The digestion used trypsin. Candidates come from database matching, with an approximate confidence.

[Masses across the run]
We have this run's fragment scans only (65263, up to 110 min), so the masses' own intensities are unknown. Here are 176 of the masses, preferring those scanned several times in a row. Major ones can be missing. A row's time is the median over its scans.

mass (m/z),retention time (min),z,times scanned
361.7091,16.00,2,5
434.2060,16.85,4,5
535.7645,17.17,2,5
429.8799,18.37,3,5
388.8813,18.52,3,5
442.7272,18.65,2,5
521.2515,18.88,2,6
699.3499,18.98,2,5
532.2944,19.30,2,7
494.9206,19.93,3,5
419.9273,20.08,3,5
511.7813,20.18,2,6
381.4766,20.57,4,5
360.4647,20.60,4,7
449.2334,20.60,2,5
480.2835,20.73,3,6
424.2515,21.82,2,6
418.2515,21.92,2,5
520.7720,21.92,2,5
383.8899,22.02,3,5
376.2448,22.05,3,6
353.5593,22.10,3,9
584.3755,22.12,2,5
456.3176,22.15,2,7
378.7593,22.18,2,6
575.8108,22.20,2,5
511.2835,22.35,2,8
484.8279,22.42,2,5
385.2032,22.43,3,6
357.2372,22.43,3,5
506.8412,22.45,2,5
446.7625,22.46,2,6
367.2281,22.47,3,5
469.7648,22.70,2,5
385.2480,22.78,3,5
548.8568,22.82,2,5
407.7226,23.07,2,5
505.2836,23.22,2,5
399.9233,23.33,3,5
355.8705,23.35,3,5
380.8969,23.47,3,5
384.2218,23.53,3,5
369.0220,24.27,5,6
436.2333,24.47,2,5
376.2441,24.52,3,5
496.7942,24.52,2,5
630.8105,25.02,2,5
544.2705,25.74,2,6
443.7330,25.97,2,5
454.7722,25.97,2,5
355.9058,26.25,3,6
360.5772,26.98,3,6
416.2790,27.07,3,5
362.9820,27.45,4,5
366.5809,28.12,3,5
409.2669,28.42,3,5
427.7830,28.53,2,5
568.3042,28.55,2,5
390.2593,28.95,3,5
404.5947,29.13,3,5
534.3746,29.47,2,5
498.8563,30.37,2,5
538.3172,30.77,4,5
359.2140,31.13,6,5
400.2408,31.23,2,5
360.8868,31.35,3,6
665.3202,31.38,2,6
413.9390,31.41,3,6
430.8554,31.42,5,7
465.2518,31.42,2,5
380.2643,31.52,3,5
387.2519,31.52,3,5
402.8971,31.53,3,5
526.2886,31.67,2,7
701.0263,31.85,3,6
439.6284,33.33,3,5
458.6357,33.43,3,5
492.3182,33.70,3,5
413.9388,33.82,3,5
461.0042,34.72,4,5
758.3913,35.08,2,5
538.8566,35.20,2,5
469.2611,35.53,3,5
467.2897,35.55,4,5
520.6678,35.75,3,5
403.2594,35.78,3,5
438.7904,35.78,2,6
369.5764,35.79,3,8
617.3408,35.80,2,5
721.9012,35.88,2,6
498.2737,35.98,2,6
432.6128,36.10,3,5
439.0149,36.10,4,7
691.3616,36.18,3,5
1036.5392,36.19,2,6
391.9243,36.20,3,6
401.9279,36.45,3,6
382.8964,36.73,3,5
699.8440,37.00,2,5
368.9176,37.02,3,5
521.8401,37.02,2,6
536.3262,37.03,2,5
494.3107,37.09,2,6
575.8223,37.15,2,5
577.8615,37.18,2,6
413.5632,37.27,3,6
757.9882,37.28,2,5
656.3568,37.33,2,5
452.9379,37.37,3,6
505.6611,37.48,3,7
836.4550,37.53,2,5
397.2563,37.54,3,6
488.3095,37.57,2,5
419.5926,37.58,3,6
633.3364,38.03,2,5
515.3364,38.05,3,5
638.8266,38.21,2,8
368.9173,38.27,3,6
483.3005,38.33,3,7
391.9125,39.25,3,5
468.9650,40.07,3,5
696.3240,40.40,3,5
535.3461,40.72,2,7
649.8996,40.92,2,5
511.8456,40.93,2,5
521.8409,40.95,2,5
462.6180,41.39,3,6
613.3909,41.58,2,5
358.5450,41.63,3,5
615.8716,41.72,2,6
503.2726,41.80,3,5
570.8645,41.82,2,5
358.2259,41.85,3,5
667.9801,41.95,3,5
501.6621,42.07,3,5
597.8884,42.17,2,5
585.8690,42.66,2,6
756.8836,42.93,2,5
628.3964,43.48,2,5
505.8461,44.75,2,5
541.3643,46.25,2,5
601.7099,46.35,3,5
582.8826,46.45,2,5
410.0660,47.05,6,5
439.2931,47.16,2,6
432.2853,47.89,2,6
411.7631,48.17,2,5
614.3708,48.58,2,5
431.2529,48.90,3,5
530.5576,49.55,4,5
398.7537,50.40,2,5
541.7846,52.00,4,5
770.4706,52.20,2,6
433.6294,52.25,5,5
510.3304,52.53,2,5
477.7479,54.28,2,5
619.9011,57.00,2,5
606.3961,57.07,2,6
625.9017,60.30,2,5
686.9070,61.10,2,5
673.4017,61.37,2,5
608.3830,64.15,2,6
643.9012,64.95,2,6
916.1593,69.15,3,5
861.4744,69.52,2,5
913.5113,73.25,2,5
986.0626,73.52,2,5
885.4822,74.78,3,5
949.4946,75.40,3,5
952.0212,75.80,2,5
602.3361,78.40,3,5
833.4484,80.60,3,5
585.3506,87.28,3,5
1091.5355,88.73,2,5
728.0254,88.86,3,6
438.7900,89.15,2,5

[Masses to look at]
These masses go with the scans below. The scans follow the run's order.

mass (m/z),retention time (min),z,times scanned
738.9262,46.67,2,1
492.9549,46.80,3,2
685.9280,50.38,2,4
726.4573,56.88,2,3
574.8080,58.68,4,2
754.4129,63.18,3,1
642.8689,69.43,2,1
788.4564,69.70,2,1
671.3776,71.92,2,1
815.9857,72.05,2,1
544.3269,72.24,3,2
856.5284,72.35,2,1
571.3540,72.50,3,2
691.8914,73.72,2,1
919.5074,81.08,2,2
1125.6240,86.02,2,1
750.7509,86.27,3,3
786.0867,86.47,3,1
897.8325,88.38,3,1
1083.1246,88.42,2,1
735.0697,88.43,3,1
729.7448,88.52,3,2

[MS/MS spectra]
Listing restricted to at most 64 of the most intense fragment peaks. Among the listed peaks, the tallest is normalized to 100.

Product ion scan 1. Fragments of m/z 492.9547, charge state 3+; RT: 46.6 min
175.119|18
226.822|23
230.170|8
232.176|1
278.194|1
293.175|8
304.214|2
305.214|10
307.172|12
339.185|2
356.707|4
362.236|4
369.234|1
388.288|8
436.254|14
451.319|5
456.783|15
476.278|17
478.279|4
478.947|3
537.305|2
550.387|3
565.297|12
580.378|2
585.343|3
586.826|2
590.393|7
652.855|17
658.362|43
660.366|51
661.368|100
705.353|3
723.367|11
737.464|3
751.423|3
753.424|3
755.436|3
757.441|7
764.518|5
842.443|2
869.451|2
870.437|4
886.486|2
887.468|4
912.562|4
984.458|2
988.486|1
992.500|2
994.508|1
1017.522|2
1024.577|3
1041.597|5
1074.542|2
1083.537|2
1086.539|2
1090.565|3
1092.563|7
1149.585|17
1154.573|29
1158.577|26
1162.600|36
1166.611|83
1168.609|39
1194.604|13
Ion assignments: 175.12 -> y1 +R; 304.21 -> y2++ +K[TMTpro]; 912.56 -> y5 +GTF; 456.78 -> y5++; 1041.60 -> y6 +E; 436.25 -> b1 +[TMTpro]-M; 565.30 -> b2 +E; 723.37 -> b4 +GT; 870.44 -> b5 +F; 590.39 -> y2-NH3; 737.46 -> y3-NH3; 369.23 -> y3-NH3++; 1024.58 -> y6-NH3; 705.35 -> b4-H2O; 537.31 -> a2; 842.44 -> a5; 305.21 -> cleaved tag
Candidate: [TMTpro]-MEGTFK[TMTpro]R (0.90)

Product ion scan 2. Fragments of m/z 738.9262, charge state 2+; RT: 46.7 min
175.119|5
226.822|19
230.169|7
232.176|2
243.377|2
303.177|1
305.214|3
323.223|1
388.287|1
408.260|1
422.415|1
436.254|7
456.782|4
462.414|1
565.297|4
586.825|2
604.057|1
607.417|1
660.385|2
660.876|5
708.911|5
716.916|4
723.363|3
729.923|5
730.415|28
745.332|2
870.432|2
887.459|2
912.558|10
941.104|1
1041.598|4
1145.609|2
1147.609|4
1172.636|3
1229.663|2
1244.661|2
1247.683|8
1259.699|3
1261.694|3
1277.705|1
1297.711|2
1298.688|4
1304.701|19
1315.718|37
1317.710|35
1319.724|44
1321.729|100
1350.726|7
Same neutral mass as scan 1, at another charge and at about the same time. The peaks in common include scan 1's b1, b2, b4, b5, y1, y5, y5++ and y6.
Ion assignments: 175.12 -> y1 +R; 607.42 -> y2 +K[TMTpro]; 912.56 -> y5 +GTF; 456.78 -> y5++; 1041.60 -> y6 +E; 436.25 -> b1 +[TMTpro]-M; 565.30 -> b2 +E; 723.36 -> b4 +GT; 870.43 -> b5 +F; 408.26 -> a1; 729.92 -> parent-H2O++; 730.42 -> parent-NH3++; 305.21 -> cleaved tag
Candidate: [TMTpro]-MEGTFK[TMTpro]R (0.99)

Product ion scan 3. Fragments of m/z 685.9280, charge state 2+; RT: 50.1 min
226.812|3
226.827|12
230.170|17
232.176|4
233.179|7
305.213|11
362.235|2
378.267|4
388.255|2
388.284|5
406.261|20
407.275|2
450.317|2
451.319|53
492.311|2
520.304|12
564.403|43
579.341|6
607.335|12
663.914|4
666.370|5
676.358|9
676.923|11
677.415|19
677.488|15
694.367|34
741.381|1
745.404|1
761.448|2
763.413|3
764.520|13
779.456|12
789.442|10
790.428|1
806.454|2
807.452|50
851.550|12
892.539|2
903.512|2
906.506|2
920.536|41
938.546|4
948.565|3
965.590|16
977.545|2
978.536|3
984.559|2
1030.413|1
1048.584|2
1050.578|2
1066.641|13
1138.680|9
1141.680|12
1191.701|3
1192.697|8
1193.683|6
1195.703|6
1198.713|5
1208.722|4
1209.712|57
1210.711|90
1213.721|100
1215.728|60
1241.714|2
Ion assignments: 451.32 -> y1 +K[TMTpro]; 564.40 -> y2 +I; 677.49 -> y3 +I; 764.52 -> y4 +S; 851.55 -> y5 +S; 965.59 -> y6 +N; 406.26 -> b1 +[TMTpro]-T; 520.30 -> b2 +N; 607.34 -> b3 +S; 694.37 -> b4 +S; 807.45 -> b5 +I; 920.54 -> b6 +I; 948.57 -> y6-NH3; 676.36 -> b4-H2O; 789.44 -> b5-H2O; 790.43 -> b5-NH3; 903.51 -> b6-NH3; 378.27 -> a1; 492.31 -> a2; 579.34 -> a3; 666.37 -> a4; 779.46 -> a5; 892.54 -> a6; 676.92 -> parent-H2O++; 677.42 -> parent-NH3++; 305.21 -> cleaved tag
Candidate: [TMTpro]-TNSSIIK[TMTpro] (0.99)

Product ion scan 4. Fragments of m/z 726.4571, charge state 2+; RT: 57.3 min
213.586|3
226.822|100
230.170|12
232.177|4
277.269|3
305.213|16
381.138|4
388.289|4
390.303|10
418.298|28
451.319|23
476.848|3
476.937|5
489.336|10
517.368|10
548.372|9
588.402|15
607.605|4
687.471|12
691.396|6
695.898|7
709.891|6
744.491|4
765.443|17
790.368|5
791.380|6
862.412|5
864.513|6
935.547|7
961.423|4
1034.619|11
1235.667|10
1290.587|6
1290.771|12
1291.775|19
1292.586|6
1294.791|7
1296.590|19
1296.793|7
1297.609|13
Ion assignments: 451.32 -> y1 +K[TMTpro]; 765.44 -> y4 +GQE; 864.51 -> y5 +V; 935.55 -> y6 +A; 1034.62 -> y7 +V; 418.30 -> b1 +[TMTpro]-I; 517.37 -> b2 +V; 588.40 -> b3 +A; 687.47 -> b4 +V; 744.49 -> b5 +G; 691.40 -> y3-NH3; 390.30 -> a1; 305.21 -> cleaved tag
Candidate: [TMTpro]-IVAVGQEK[TMTpro] (0.99)

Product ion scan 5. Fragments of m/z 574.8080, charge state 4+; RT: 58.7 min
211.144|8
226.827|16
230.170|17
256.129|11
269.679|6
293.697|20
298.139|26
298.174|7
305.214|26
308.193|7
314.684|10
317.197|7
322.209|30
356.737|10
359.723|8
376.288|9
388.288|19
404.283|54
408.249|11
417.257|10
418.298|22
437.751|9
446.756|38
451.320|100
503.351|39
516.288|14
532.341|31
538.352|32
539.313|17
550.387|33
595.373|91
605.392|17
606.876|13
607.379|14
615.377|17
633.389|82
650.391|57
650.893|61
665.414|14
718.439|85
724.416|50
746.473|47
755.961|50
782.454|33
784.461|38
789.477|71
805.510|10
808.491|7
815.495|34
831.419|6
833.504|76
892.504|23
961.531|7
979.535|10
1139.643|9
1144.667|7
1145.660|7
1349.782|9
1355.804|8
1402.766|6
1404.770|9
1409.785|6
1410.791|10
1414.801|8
Ion assignments: no ion series assigned
Candidate: unidentified
Several fragments fit a peptide of similar m/z: [TMTpro]-LNTLSPAEGSK[TMTpro] (3+, m/z 575.67): 451.32 -> y1; 532.34 -> b2; 538.35 -> y2; 595.37 -> y3; 633.39 -> b3; 724.42 -> y4; 746.47 -> b4; 833.50 -> b5; 892.50 -> y6; 979.54 -> y7

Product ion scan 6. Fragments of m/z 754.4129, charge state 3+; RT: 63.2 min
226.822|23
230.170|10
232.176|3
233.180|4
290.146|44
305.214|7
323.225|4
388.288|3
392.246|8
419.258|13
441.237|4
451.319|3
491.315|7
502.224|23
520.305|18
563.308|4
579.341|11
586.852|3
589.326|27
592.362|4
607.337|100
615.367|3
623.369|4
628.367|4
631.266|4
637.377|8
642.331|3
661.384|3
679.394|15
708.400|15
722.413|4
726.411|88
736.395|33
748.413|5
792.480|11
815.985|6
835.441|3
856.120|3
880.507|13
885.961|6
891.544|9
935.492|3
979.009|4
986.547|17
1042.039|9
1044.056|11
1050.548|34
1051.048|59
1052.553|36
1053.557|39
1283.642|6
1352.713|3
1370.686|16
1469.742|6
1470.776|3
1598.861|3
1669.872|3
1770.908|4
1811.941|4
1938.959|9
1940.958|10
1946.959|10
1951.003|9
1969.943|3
Ion assignments: 290.15 -> y2 +DR; 502.22 -> y4 +PD; 631.27 -> y5 +E; 1283.64 -> y8 +GYK[TMTpro]; 642.33 -> y8++; 1370.69 -> y9 +S; 1469.74 -> y10 +V; 1669.87 -> y12 +SL; 835.44 -> y12++; 1770.91 -> y13 +T; 885.96 -> y13++; 935.49 -> y14++ +V; 392.25 -> b1 +[TMTpro]-S; 491.32 -> b2 +V; 592.36 -> b3 +T; 679.39 -> b4 +S; 792.48 -> b5 +L; 891.54 -> b6 +V; 815.99 -> b10++; 880.51 -> b11++ +E; 986.55 -> b13++ +PD; 1044.06 -> b14++ +D; 661.38 -> b4-H2O; 748.41 -> parent-H2O+++; 305.21 -> cleaved tag
Candidate: [TMTpro]-SVTSLVSGYK[TMTpro]EPDDR (0.99)

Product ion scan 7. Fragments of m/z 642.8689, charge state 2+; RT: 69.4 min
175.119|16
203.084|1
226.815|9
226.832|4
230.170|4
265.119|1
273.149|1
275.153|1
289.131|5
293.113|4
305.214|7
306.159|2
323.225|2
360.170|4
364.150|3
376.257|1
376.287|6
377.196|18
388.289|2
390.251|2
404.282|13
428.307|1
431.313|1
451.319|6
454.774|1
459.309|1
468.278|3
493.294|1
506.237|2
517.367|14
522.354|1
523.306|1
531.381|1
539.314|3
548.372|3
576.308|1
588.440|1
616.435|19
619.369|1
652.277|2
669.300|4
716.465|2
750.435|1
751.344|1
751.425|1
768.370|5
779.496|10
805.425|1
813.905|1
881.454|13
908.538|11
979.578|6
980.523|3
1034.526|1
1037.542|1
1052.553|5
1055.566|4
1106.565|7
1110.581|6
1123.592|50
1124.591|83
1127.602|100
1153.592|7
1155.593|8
Ion assignments: 175.12 -> y1 +R; 306.16 -> y2 +M; 377.20 -> y3 +A; 506.24 -> y4 +E; 669.30 -> y5 +Y; 768.37 -> y6 +V; 881.45 -> y7 +L; 404.28 -> b1 +[TMTpro]-V; 517.37 -> b2 +L; 616.44 -> b3 +V; 779.50 -> b4 +Y; 908.54 -> b5 +E; 979.58 -> b6 +A; 289.13 -> y2-NH3; 360.17 -> y3-NH3; 652.28 -> y5-NH3; 751.34 -> y6-NH3; 376.29 -> a1; 588.44 -> a3; 364.15 -> int. YEA; 305.21 -> cleaved tag
Candidate: [TMTpro]-VLVYEAMR (0.99)

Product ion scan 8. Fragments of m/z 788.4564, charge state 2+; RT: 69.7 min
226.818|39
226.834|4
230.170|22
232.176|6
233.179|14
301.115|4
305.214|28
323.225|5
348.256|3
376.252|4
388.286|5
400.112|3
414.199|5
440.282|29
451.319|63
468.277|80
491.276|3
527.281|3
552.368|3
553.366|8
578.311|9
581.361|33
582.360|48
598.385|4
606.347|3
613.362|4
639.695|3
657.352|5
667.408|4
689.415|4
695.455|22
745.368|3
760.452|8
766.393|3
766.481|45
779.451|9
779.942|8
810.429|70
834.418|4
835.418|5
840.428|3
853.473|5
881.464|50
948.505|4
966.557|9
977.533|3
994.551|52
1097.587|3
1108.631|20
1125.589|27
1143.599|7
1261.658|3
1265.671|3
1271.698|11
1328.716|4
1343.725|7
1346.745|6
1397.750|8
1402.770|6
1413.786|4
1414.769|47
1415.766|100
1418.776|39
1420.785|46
Ion assignments: 451.32 -> y1 +K[TMTpro]; 582.36 -> y2 +M; 766.48 -> y4 +AL; 1108.63 -> y7 +IND; 468.28 -> b1 +[TMTpro]-Y; 581.36 -> b2 +I; 810.43 -> b4 +ND; 881.46 -> b5 +A; 994.55 -> b6 +L; 1125.59 -> b7 +M; 977.53 -> b6-NH3; 440.28 -> a1; 553.37 -> a2; 667.41 -> a3; 853.47 -> a5; 966.56 -> a6; 779.45 -> parent-H2O++; 779.94 -> parent-NH3++; 301.12 -> int. NDA; 414.20 -> int. INDA; 305.21 -> cleaved tag
Candidate: [TMTpro]-YINDALMK[TMTpro] (0.99)

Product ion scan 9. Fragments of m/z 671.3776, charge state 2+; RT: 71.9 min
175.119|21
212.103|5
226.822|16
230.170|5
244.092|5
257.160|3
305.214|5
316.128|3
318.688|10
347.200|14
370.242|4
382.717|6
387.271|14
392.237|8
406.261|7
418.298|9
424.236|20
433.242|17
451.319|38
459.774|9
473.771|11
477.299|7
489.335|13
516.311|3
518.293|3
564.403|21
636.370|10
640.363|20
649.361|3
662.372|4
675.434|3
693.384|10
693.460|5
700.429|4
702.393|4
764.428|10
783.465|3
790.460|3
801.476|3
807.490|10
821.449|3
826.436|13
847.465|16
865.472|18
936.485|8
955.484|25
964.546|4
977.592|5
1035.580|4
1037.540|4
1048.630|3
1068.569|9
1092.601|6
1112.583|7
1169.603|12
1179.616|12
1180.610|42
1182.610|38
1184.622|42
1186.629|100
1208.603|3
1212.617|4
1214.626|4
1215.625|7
Ion assignments: 175.12 -> y1 +R; 387.27 -> y3 +LV; 516.31 -> y4 +E; 702.39 -> y5 +W; 936.49 -> y7 +AY; 406.26 -> b1 +[TMTpro]-T; 477.30 -> b2 +A; 640.36 -> b3 +Y; 826.44 -> b4 +W; 955.48 -> b5 +E; 1068.57 -> b6 +L; 257.16 -> y2-NH3; 370.24 -> y3-NH3; 662.37 -> parent-H2O++; 305.21 -> cleaved tag
Candidate: [TMTpro]-TAYWELVR (0.99)
Likely co-fragmented peptide: [TMTpro]-LAM[Oxidation]GATVAGLNEIK[TMTpro] (3+, m/z 671.39): 451.32 -> y1; 489.34 -> b2; 564.40 -> y2; 636.37 -> b3; 764.43 -> b5; 807.49 -> y4; 865.47 -> b6; 964.55 -> b7; 977.59 -> y6; 1035.58 -> b8; 1048.63 -> y7; 1092.60 -> b9

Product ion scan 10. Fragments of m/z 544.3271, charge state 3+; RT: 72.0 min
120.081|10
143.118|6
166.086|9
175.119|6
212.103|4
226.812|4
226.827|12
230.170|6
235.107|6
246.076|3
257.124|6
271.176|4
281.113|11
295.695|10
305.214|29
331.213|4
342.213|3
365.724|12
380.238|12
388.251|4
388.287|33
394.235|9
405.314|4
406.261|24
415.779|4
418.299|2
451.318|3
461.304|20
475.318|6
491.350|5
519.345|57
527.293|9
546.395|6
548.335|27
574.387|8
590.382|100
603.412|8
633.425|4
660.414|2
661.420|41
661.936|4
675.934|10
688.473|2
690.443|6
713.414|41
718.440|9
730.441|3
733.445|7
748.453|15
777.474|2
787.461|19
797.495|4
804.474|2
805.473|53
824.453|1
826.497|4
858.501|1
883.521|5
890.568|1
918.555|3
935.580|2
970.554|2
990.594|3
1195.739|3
Ion assignments: 166.09 -> y1 +F; 281.11 -> y2 +D; 713.41 -> y3 +K[TMTpro]; 826.50 -> y4 +I; 883.52 -> y5 +G; 970.55 -> y6 +S; 406.26 -> b1 +[TMTpro]-T; 519.35 -> b2 +L; 590.38 -> b3 +A; 661.42 -> b4 +A; 748.45 -> b5 +S; 805.47 -> b6 +G; 918.56 -> b7 +I; 675.93 -> b8++ +K[TMTpro]; 733.45 -> b9++ +D; 730.44 -> b5-H2O; 787.46 -> b6-H2O; 491.35 -> a2; 633.43 -> a4; 777.47 -> a6; 546.40 -> int. IK[TMTpro]; 548.34 -> int. K[TMTpro]D; 603.41 -> int. GIK[TMTpro]; 690.44 -> int. SGIK[TMTpro]; 718.44 -> int. GIK[TMTpro]D; 120.08 -> imm(F); 305.21 -> cleaved tag
Candidate: [TMTpro]-TLAASGIK[TMTpro]DF (0.99)

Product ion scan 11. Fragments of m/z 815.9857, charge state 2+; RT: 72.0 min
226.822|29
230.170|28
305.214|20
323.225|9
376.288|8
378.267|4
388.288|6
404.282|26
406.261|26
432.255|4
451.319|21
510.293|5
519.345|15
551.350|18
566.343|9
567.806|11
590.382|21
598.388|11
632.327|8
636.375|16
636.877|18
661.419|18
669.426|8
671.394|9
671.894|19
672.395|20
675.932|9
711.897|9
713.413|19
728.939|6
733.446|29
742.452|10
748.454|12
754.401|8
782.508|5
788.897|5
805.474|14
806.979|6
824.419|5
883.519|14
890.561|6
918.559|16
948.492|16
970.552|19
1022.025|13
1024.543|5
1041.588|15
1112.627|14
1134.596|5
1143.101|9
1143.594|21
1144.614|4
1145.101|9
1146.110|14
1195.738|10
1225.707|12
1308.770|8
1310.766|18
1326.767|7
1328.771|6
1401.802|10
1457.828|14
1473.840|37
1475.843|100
The same neutral mass as scan 10, in a different charge state and at about the same time. Recurring here: scan 10's b5, b6, b7, b8++, b9++, y3, y5 and y6.
Ion assignments: 713.41 -> y3 +K[TMTpro]DF; 883.52 -> y5 +GI; 970.55 -> y6 +S; 1041.59 -> y7 +A; 1112.63 -> y8 +A; 1225.71 -> y9 +L; 406.26 -> b1 +[TMTpro]-T; 519.35 -> b2 +L; 590.38 -> b3 +A; 661.42 -> b4 +A; 748.45 -> b5 +S; 805.47 -> b6 +G; 918.56 -> b7 +I; 675.93 -> b8++ +K[TMTpro]; 733.45 -> b9++ +D; 378.27 -> a1; 890.56 -> a7; 806.98 -> parent-H2O++; 305.21 -> cleaved tag
Candidate: [TMTpro]-TLAASGIK[TMTpro]DF (0.99)

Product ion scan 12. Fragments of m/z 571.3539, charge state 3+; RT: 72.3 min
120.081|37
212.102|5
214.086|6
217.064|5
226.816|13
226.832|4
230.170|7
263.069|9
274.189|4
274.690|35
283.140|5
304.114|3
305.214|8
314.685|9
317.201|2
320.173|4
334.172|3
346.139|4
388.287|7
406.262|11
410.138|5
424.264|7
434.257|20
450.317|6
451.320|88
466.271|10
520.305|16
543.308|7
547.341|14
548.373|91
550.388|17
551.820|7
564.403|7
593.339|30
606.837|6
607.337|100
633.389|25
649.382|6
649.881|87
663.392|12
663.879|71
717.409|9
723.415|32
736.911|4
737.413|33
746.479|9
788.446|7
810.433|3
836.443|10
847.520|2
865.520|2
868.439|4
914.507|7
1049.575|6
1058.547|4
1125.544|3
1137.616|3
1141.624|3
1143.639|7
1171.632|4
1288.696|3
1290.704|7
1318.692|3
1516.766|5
Ion assignments: 451.32 -> y1 +K[TMTpro]; 550.39 -> y2 +V; 520.31 -> b2 +[TMTpro]-SQ; 633.39 -> b3 +L; 746.48 -> b4 +L; 847.52 -> b5 +T; 1049.58 -> b7 +SD; 424.26 -> y5-H2O++; 305.21 -> cleaved tag
Candidate: [TMTpro]-SQLLTSDLVK[TMTpro] (0.99)

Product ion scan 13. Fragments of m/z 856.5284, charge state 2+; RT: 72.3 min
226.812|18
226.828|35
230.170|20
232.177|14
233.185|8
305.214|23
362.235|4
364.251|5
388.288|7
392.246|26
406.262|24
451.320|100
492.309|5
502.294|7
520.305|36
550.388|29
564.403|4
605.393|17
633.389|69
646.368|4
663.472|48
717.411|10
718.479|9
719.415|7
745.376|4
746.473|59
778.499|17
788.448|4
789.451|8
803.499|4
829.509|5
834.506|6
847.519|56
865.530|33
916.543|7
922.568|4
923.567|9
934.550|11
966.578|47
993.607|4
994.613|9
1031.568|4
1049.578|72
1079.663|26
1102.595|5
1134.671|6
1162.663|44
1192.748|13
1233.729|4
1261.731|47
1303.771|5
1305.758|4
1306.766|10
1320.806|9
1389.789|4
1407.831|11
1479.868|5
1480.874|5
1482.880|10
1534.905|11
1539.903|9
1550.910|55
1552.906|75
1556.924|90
Same neutral mass as scan 12, in a different charge state and at about the same time. Recurring here: scan 12's b2, b3, b4, b5, b7, y1 and y2.
Ion assignments: 451.32 -> y1 +K[TMTpro]; 550.39 -> y2 +V; 663.47 -> y3 +L; 778.50 -> y4 +D; 865.53 -> y5 +S; 966.58 -> y6 +T; 1079.66 -> y7 +L; 1192.75 -> y8 +L; 1320.81 -> y9 +Q; 392.25 -> b1 +[TMTpro]-S; 520.31 -> b2 +Q; 633.39 -> b3 +L; 746.47 -> b4 +L; 847.52 -> b5 +T; 934.55 -> b6 +S; 1049.58 -> b7 +D; 1162.66 -> b8 +L; 1261.73 -> b9 +V; 1303.77 -> y9-NH3; 502.29 -> b2-H2O; 829.51 -> b5-H2O; 916.54 -> b6-H2O; 1031.57 -> b7-H2O; 364.25 -> a1; 492.31 -> a2; 605.39 -> a3; 718.48 -> a4; 1134.67 -> a8; 1233.73 -> a9; 305.21 -> cleaved tag
Candidate: [TMTpro]-SQLLTSDLVK[TMTpro] (0.99)
Likely co-fragmented peptide: [TMTpro]-TPVDAPNFLK[TMTpro] (2+, m/z 855.51): 564.40 -> y2; 717.41 -> b4; 788.45 -> b5; 922.57 -> y5; 993.61 -> y6

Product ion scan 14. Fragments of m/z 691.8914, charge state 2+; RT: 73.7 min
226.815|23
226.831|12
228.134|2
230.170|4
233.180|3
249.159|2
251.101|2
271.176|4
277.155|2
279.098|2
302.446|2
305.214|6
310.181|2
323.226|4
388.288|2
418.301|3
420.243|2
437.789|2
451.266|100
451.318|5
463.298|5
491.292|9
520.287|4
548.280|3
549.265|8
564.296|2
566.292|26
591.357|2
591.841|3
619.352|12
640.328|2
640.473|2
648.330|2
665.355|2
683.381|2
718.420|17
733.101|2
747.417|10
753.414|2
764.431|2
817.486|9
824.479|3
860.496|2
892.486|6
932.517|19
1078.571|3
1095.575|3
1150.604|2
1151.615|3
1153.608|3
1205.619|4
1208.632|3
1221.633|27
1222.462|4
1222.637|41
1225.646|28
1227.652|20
Ion assignments: 451.27 -> y3 +YIR; 566.29 -> y4 +N[Deamidated]; 665.36 -> y5 +V; 764.43 -> y6 +V; 892.49 -> y7 +Q; 491.29 -> b1 +[TMTpro]-W; 619.35 -> b2 +Q; 718.42 -> b3 +V; 817.49 -> b4 +V; 932.52 -> b5 +N[Deamidated]; 1095.58 -> b6 +Y; 271.18 -> y2-NH3; 548.28 -> y4-H2O; 549.27 -> y4-NH3; 648.33 -> y5-NH3; 463.30 -> a1; 591.36 -> a2; 683.38 -> parent-NH3++; 228.13 -> int. QV; 249.16 -> int. YI-CO; 251.10 -> int. N[Deamidated]Y-CO; 277.16 -> int. YI; 279.10 -> int. N[Deamidated]Y; 305.21 -> cleaved tag
Candidate: [TMTpro]-WQVVN[Deamidated]YIR (0.99)

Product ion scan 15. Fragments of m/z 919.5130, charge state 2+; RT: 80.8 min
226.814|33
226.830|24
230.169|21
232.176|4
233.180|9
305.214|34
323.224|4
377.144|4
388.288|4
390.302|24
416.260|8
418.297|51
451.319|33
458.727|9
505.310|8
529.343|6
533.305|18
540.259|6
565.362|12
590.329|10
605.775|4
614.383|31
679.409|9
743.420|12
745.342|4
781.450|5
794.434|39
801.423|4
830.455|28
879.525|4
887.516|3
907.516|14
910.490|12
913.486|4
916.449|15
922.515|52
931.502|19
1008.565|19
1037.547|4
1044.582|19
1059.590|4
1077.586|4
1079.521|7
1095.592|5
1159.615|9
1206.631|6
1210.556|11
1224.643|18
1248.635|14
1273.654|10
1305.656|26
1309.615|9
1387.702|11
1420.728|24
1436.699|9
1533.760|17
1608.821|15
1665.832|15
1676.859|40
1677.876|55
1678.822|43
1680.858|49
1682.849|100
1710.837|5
Ion assignments: 451.32 -> y1 +K[TMTpro]; 614.38 -> y2 +Y; 743.42 -> y3 +E; 830.46 -> y4 +S; 931.50 -> y5 +T; 1044.58 -> y6 +L; 1159.62 -> y7 +D; 1273.65 -> y8 +N; 1420.73 -> y9 +F; 418.30 -> b1 +[TMTpro]-I; 565.36 -> b2 +F; 679.41 -> b3 +N; 794.43 -> b4 +D; 907.52 -> b5 +L; 1008.57 -> b6 +T; 1095.59 -> b7 +S; 1224.64 -> b8 +E; 1387.70 -> b9 +Y; 913.49 -> y5-H2O; 1077.59 -> b7-H2O; 1206.63 -> b8-H2O; 390.30 -> a1; 879.53 -> a5; 377.14 -> int. FND; 305.21 -> cleaved tag
Candidate: [TMTpro]-IFNDLTSEYK[TMTpro] (0.99)

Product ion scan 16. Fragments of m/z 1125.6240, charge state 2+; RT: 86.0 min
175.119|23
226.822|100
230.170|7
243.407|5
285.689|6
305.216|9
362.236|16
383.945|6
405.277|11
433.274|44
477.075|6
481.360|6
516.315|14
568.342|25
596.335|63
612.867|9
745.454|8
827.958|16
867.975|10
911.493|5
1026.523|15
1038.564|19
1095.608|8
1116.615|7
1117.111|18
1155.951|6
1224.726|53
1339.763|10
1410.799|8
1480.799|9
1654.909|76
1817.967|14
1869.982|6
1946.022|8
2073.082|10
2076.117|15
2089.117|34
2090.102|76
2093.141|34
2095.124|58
Ion assignments: 175.12 -> y1 +R; 516.32 -> y4 +IID; 1224.73 -> y7 +FK[TMTpro]E; 612.87 -> y7++; 1339.76 -> y8 +D; 1410.80 -> y9 +A; 1654.91 -> y11 +PF; 827.96 -> y11++; 1817.97 -> y12 +Y; 362.24 -> b1 +[TMTpro]-G; 433.27 -> b2 +A; 596.34 -> b3 +Y; 911.49 -> b6 +PFA; 1026.52 -> b7 +D; 867.98 -> b10++ +FK[TMTpro]E; 2076.12 -> b13 +IID; 1038.56 -> b13++; 405.28 -> a2; 568.34 -> a3; 1116.62 -> parent-H2O++; 1117.11 -> parent-NH3++; 305.22 -> cleaved tag
Candidate: [TMTpro]-GAYPFADFK[TMTpro]EIIDR (0.99)

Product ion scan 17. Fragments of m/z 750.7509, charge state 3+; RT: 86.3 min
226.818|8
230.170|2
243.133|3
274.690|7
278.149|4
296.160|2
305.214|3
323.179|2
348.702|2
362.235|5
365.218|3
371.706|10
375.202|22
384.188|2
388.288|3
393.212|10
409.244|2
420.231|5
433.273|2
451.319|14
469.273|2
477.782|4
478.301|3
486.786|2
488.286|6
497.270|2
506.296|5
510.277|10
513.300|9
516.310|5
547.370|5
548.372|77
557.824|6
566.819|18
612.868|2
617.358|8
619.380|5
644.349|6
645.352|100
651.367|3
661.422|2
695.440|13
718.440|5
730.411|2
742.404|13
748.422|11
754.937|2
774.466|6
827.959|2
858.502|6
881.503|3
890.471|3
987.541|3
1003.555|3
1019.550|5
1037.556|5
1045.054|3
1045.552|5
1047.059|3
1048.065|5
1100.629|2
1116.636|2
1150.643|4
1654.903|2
The same neutral mass as scan 16, in a different charge state and at about the same time. The peaks in common include scan 16's b1, b2, y4, y7++, y11 and y11++.
Ion assignments: 516.31 -> y4; 645.35 -> y5 +E; 323.18 -> y5++; 612.87 -> y7++ +FK[TMTpro]; 1654.90 -> y11; 827.96 -> y11++; 362.24 -> b1 +[TMTpro]-G; 433.27 -> b2 +A; 305.21 -> cleaved tag
Candidate: [TMTpro]-GAYPFADFK[TMTpro]EIIDR (0.90)
Likely co-fragmented peptide: [TMTpro]-GPGEPPPTLLEYFPK[TMTpro] (3+, m/z 750.76): 451.32 -> y1; 548.37 -> y2; 695.44 -> y3; 742.40 -> b5; 858.50 -> y4; 987.54 -> y5; 1037.56 -> b8; 1100.63 -> y6; 1150.64 -> b9

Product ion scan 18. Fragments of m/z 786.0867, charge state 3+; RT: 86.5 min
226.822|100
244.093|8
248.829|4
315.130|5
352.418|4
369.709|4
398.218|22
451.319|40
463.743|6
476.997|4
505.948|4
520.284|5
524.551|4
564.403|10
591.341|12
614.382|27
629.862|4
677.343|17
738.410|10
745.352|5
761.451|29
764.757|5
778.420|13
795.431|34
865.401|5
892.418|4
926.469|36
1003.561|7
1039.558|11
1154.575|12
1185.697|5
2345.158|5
Ion assignments: 451.32 -> y1 +K[TMTpro]; 614.38 -> y2 +Y; 761.45 -> y3 +F; 591.34 -> b3 +[TMTpro]-TAN; 738.41 -> b4 +F; 795.43 -> b5 +G; 926.47 -> b6 +M; 1039.56 -> b7 +L; 1154.58 -> b8 +D; 244.09 -> int. DQ; 315.13 -> int. DQA
Candidate: [TMTpro]-TANFGMLDQAEIFYK[TMTpro] (0.99)

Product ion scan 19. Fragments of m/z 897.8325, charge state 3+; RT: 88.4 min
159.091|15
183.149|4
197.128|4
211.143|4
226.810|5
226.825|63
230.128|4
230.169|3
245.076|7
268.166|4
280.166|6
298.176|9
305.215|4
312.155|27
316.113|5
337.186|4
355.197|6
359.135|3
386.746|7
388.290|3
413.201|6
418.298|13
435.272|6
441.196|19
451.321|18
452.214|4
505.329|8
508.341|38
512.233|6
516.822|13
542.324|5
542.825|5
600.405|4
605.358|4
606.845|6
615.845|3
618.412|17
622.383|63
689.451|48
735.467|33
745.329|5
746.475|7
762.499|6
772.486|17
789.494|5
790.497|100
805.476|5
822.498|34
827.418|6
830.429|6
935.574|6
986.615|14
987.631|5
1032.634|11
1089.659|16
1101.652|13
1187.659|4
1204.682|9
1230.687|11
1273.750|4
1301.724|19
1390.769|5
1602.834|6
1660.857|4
Ion assignments: 451.32 -> y1 +K[TMTpro]; 508.34 -> y2 +G; 622.38 -> y3 +N; 735.47 -> y4 +L; 822.50 -> y5 +S; 935.57 -> y6 +L; 1032.63 -> y7 +P; 516.82 -> y7++; 1089.66 -> y8 +G; 1204.68 -> y9 +D; 1390.77 -> y10 +W; 418.30 -> b1 +[TMTpro]-L; 505.33 -> b2 +S; 618.41 -> b3 +L; 689.45 -> b4 +A; 790.50 -> b5 +T; 986.62 -> b7 +PV; 1101.65 -> b8 +D; 1230.69 -> b9 +E; 1301.72 -> b10 +A; 1602.83 -> b12 +WD; 605.36 -> y3-NH3; 805.48 -> y5-NH3; 1187.66 -> y9-NH3; 600.41 -> b3-H2O; 772.49 -> b5-H2O; 762.50 -> a5; 183.15 -> int. PL-CO; 197.13 -> int. PV; 211.14 -> int. PL; 245.08 -> int. DE; 268.17 -> int. GPL; 280.17 -> int. TPV-H2O; 298.18 -> int. TPV; 312.16 -> int. PVD; 316.11 -> int. DEA; 355.20 -> int. GPLS; 359.14 -> int. WDG; 413.20 -> int. TPVD; 441.20 -> int. PVDE; 512.23 -> int. PVDEA; 159.09 -> imm(W); 305.22 -> cleaved tag
Candidate: [TMTpro]-LSLATPVDEAWDGPLSLNGK[TMTpro] (0.99)

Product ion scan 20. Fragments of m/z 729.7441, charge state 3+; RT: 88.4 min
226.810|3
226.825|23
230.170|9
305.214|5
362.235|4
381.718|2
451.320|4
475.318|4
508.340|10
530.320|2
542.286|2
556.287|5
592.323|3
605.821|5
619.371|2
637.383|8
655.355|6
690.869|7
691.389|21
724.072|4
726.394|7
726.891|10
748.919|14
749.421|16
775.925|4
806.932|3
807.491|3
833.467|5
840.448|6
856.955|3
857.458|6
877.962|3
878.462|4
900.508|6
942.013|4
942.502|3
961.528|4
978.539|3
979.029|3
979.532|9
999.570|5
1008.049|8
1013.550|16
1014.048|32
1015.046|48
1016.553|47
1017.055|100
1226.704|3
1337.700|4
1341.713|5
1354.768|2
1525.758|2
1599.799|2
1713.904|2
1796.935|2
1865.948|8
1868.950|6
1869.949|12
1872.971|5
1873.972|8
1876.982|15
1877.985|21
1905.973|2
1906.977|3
Ion assignments: no ion series assigned
Candidate: no reliable match

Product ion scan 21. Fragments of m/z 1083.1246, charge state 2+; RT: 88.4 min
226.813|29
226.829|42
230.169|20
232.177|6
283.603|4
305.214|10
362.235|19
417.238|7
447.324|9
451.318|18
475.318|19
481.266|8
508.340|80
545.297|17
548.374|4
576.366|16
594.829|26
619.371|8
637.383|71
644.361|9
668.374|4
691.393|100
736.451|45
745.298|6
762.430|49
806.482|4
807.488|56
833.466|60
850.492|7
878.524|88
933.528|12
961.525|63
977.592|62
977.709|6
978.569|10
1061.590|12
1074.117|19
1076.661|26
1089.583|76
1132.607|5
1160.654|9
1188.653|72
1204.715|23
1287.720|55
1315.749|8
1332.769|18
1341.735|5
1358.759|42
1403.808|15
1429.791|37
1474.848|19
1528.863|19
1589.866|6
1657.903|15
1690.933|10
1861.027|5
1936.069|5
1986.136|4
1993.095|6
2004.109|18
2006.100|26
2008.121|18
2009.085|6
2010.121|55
Ion assignments: 451.32 -> y1 +K[TMTpro]; 508.34 -> y2 +G; 637.38 -> y3 +E; 736.45 -> y4 +V; 807.49 -> y5 +A; 878.52 -> y6 +A; 977.59 -> y7 +V; 1076.66 -> y8 +V; 1204.72 -> y9 +Q; 1332.77 -> y10 +Q; 1403.81 -> y11 +A; 1474.85 -> y12 +A; 1589.87 -> y13 +D; 1690.93 -> y14 +T; 362.24 -> b1 +[TMTpro]-G; 475.32 -> b2 +L; 576.37 -> b3 +T; 691.39 -> b4 +D; 762.43 -> b5 +A; 833.47 -> b6 +A; 961.53 -> b7 +Q; 1089.58 -> b8 +Q; 1188.65 -> b9 +V; 1287.72 -> b10 +V; 1358.76 -> b11 +A; 1429.79 -> b12 +A; 1528.86 -> b13 +V; 1657.90 -> b14 +E; 619.37 -> y3-H2O; 1315.75 -> y10-NH3; 1341.74 -> b11-NH3; 447.32 -> a2; 548.37 -> a3; 933.53 -> a7; 1061.59 -> a8; 1160.65 -> a9; 1074.12 -> parent-H2O++; 305.21 -> cleaved tag
Candidate: [TMTpro]-GLTDAAQQVVAAVEGK[TMTpro] (0.99)

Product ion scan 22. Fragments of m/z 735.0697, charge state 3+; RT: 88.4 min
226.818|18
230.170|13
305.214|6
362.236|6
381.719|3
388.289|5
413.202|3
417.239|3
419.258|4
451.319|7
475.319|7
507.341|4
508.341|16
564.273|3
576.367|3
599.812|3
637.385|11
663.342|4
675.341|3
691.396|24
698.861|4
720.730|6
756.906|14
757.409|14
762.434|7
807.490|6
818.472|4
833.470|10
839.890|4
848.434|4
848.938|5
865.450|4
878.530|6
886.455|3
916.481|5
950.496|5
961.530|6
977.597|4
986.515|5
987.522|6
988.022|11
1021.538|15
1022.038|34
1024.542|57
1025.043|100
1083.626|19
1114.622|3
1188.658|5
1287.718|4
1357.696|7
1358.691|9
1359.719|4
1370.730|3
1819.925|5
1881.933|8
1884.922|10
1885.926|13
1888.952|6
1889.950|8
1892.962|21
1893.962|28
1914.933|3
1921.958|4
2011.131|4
Relative to scan 21, this peptide measures about 37.95 Da heavier. Recurring here: scan 21's b4, b5, b6, b7, b9, b10, y1 and y2. Moved by the same mass: that scan's y3 to 675.34, y6 to 916.48, y8 to 1114.62, y10 to 1370.73.
Ion assignments: 451.32 -> y1 +K[TMTpro]; 508.34 -> y2 +G; 675.34 -> y3 +E[Cation:K]; 916.48 -> y6 +AAV; 1114.62 -> y8 +VV; 1370.73 -> y10 +QQ; 756.91 -> y12++ +AA; 362.24 -> b1 +[TMTpro]-G; 475.32 -> b2 +L; 576.37 -> b3 +T; 691.40 -> b4 +D; 762.43 -> b5 +A; 833.47 -> b6 +A; 961.53 -> b7 +Q; 1188.66 -> b9 +QV; 1287.72 -> b10 +V; 305.21 -> cleaved tag; 757.41 -> y12++ iso1
Candidate: [TMTpro]-GLTDAAQQVVAAVEGK[TMTpro], carrying a potassium ion in place of a proton (+37.956 Da) at an undetermined site (0.90)

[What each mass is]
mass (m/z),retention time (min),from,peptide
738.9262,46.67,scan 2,[TMTpro]-MEGTFK[TMTpro]R
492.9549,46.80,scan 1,[TMTpro]-MEGTFK[TMTpro]R
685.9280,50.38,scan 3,[TMTpro]-TNSSIIK[TMTpro]
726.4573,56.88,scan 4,[TMTpro]-IVAVGQEK[TMTpro]
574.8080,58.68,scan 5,unknown
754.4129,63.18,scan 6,[TMTpro]-SVTSLVSGYK[TMTpro]EPDDR
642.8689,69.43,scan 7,[TMTpro]-VLVYEAMR
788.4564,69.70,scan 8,[TMTpro]-YINDALMK[TMTpro]
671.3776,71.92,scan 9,[TMTpro]-TAYWELVR
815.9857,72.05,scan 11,[TMTpro]-TLAASGIK[TMTpro]DF
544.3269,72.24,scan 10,[TMTpro]-TLAASGIK[TMTpro]DF
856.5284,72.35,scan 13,[TMTpro]-SQLLTSDLVK[TMTpro]
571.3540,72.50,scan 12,[TMTpro]-SQLLTSDLVK[TMTpro]
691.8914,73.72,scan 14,[TMTpro]-WQVVN[Deamidated]YIR
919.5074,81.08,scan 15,[TMTpro]-IFNDLTSEYK[TMTpro]
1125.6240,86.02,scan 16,[TMTpro]-GAYPFADFK[TMTpro]EIIDR
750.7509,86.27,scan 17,[TMTpro]-GAYPFADFK[TMTpro]EIIDR
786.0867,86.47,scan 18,[TMTpro]-TANFGMLDQAEIFYK[TMTpro]
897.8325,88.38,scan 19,[TMTpro]-LSLATPVDEAWDGPLSLNGK[TMTpro]
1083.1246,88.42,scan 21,[TMTpro]-GLTDAAQQVVAAVEGK[TMTpro]
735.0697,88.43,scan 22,[TMTpro]-GLTDAAQQVVAAVEGK[TMTpro] with a potassium ion in place of a proton (+37.956 Da) (unlocalised)
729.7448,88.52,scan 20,unknown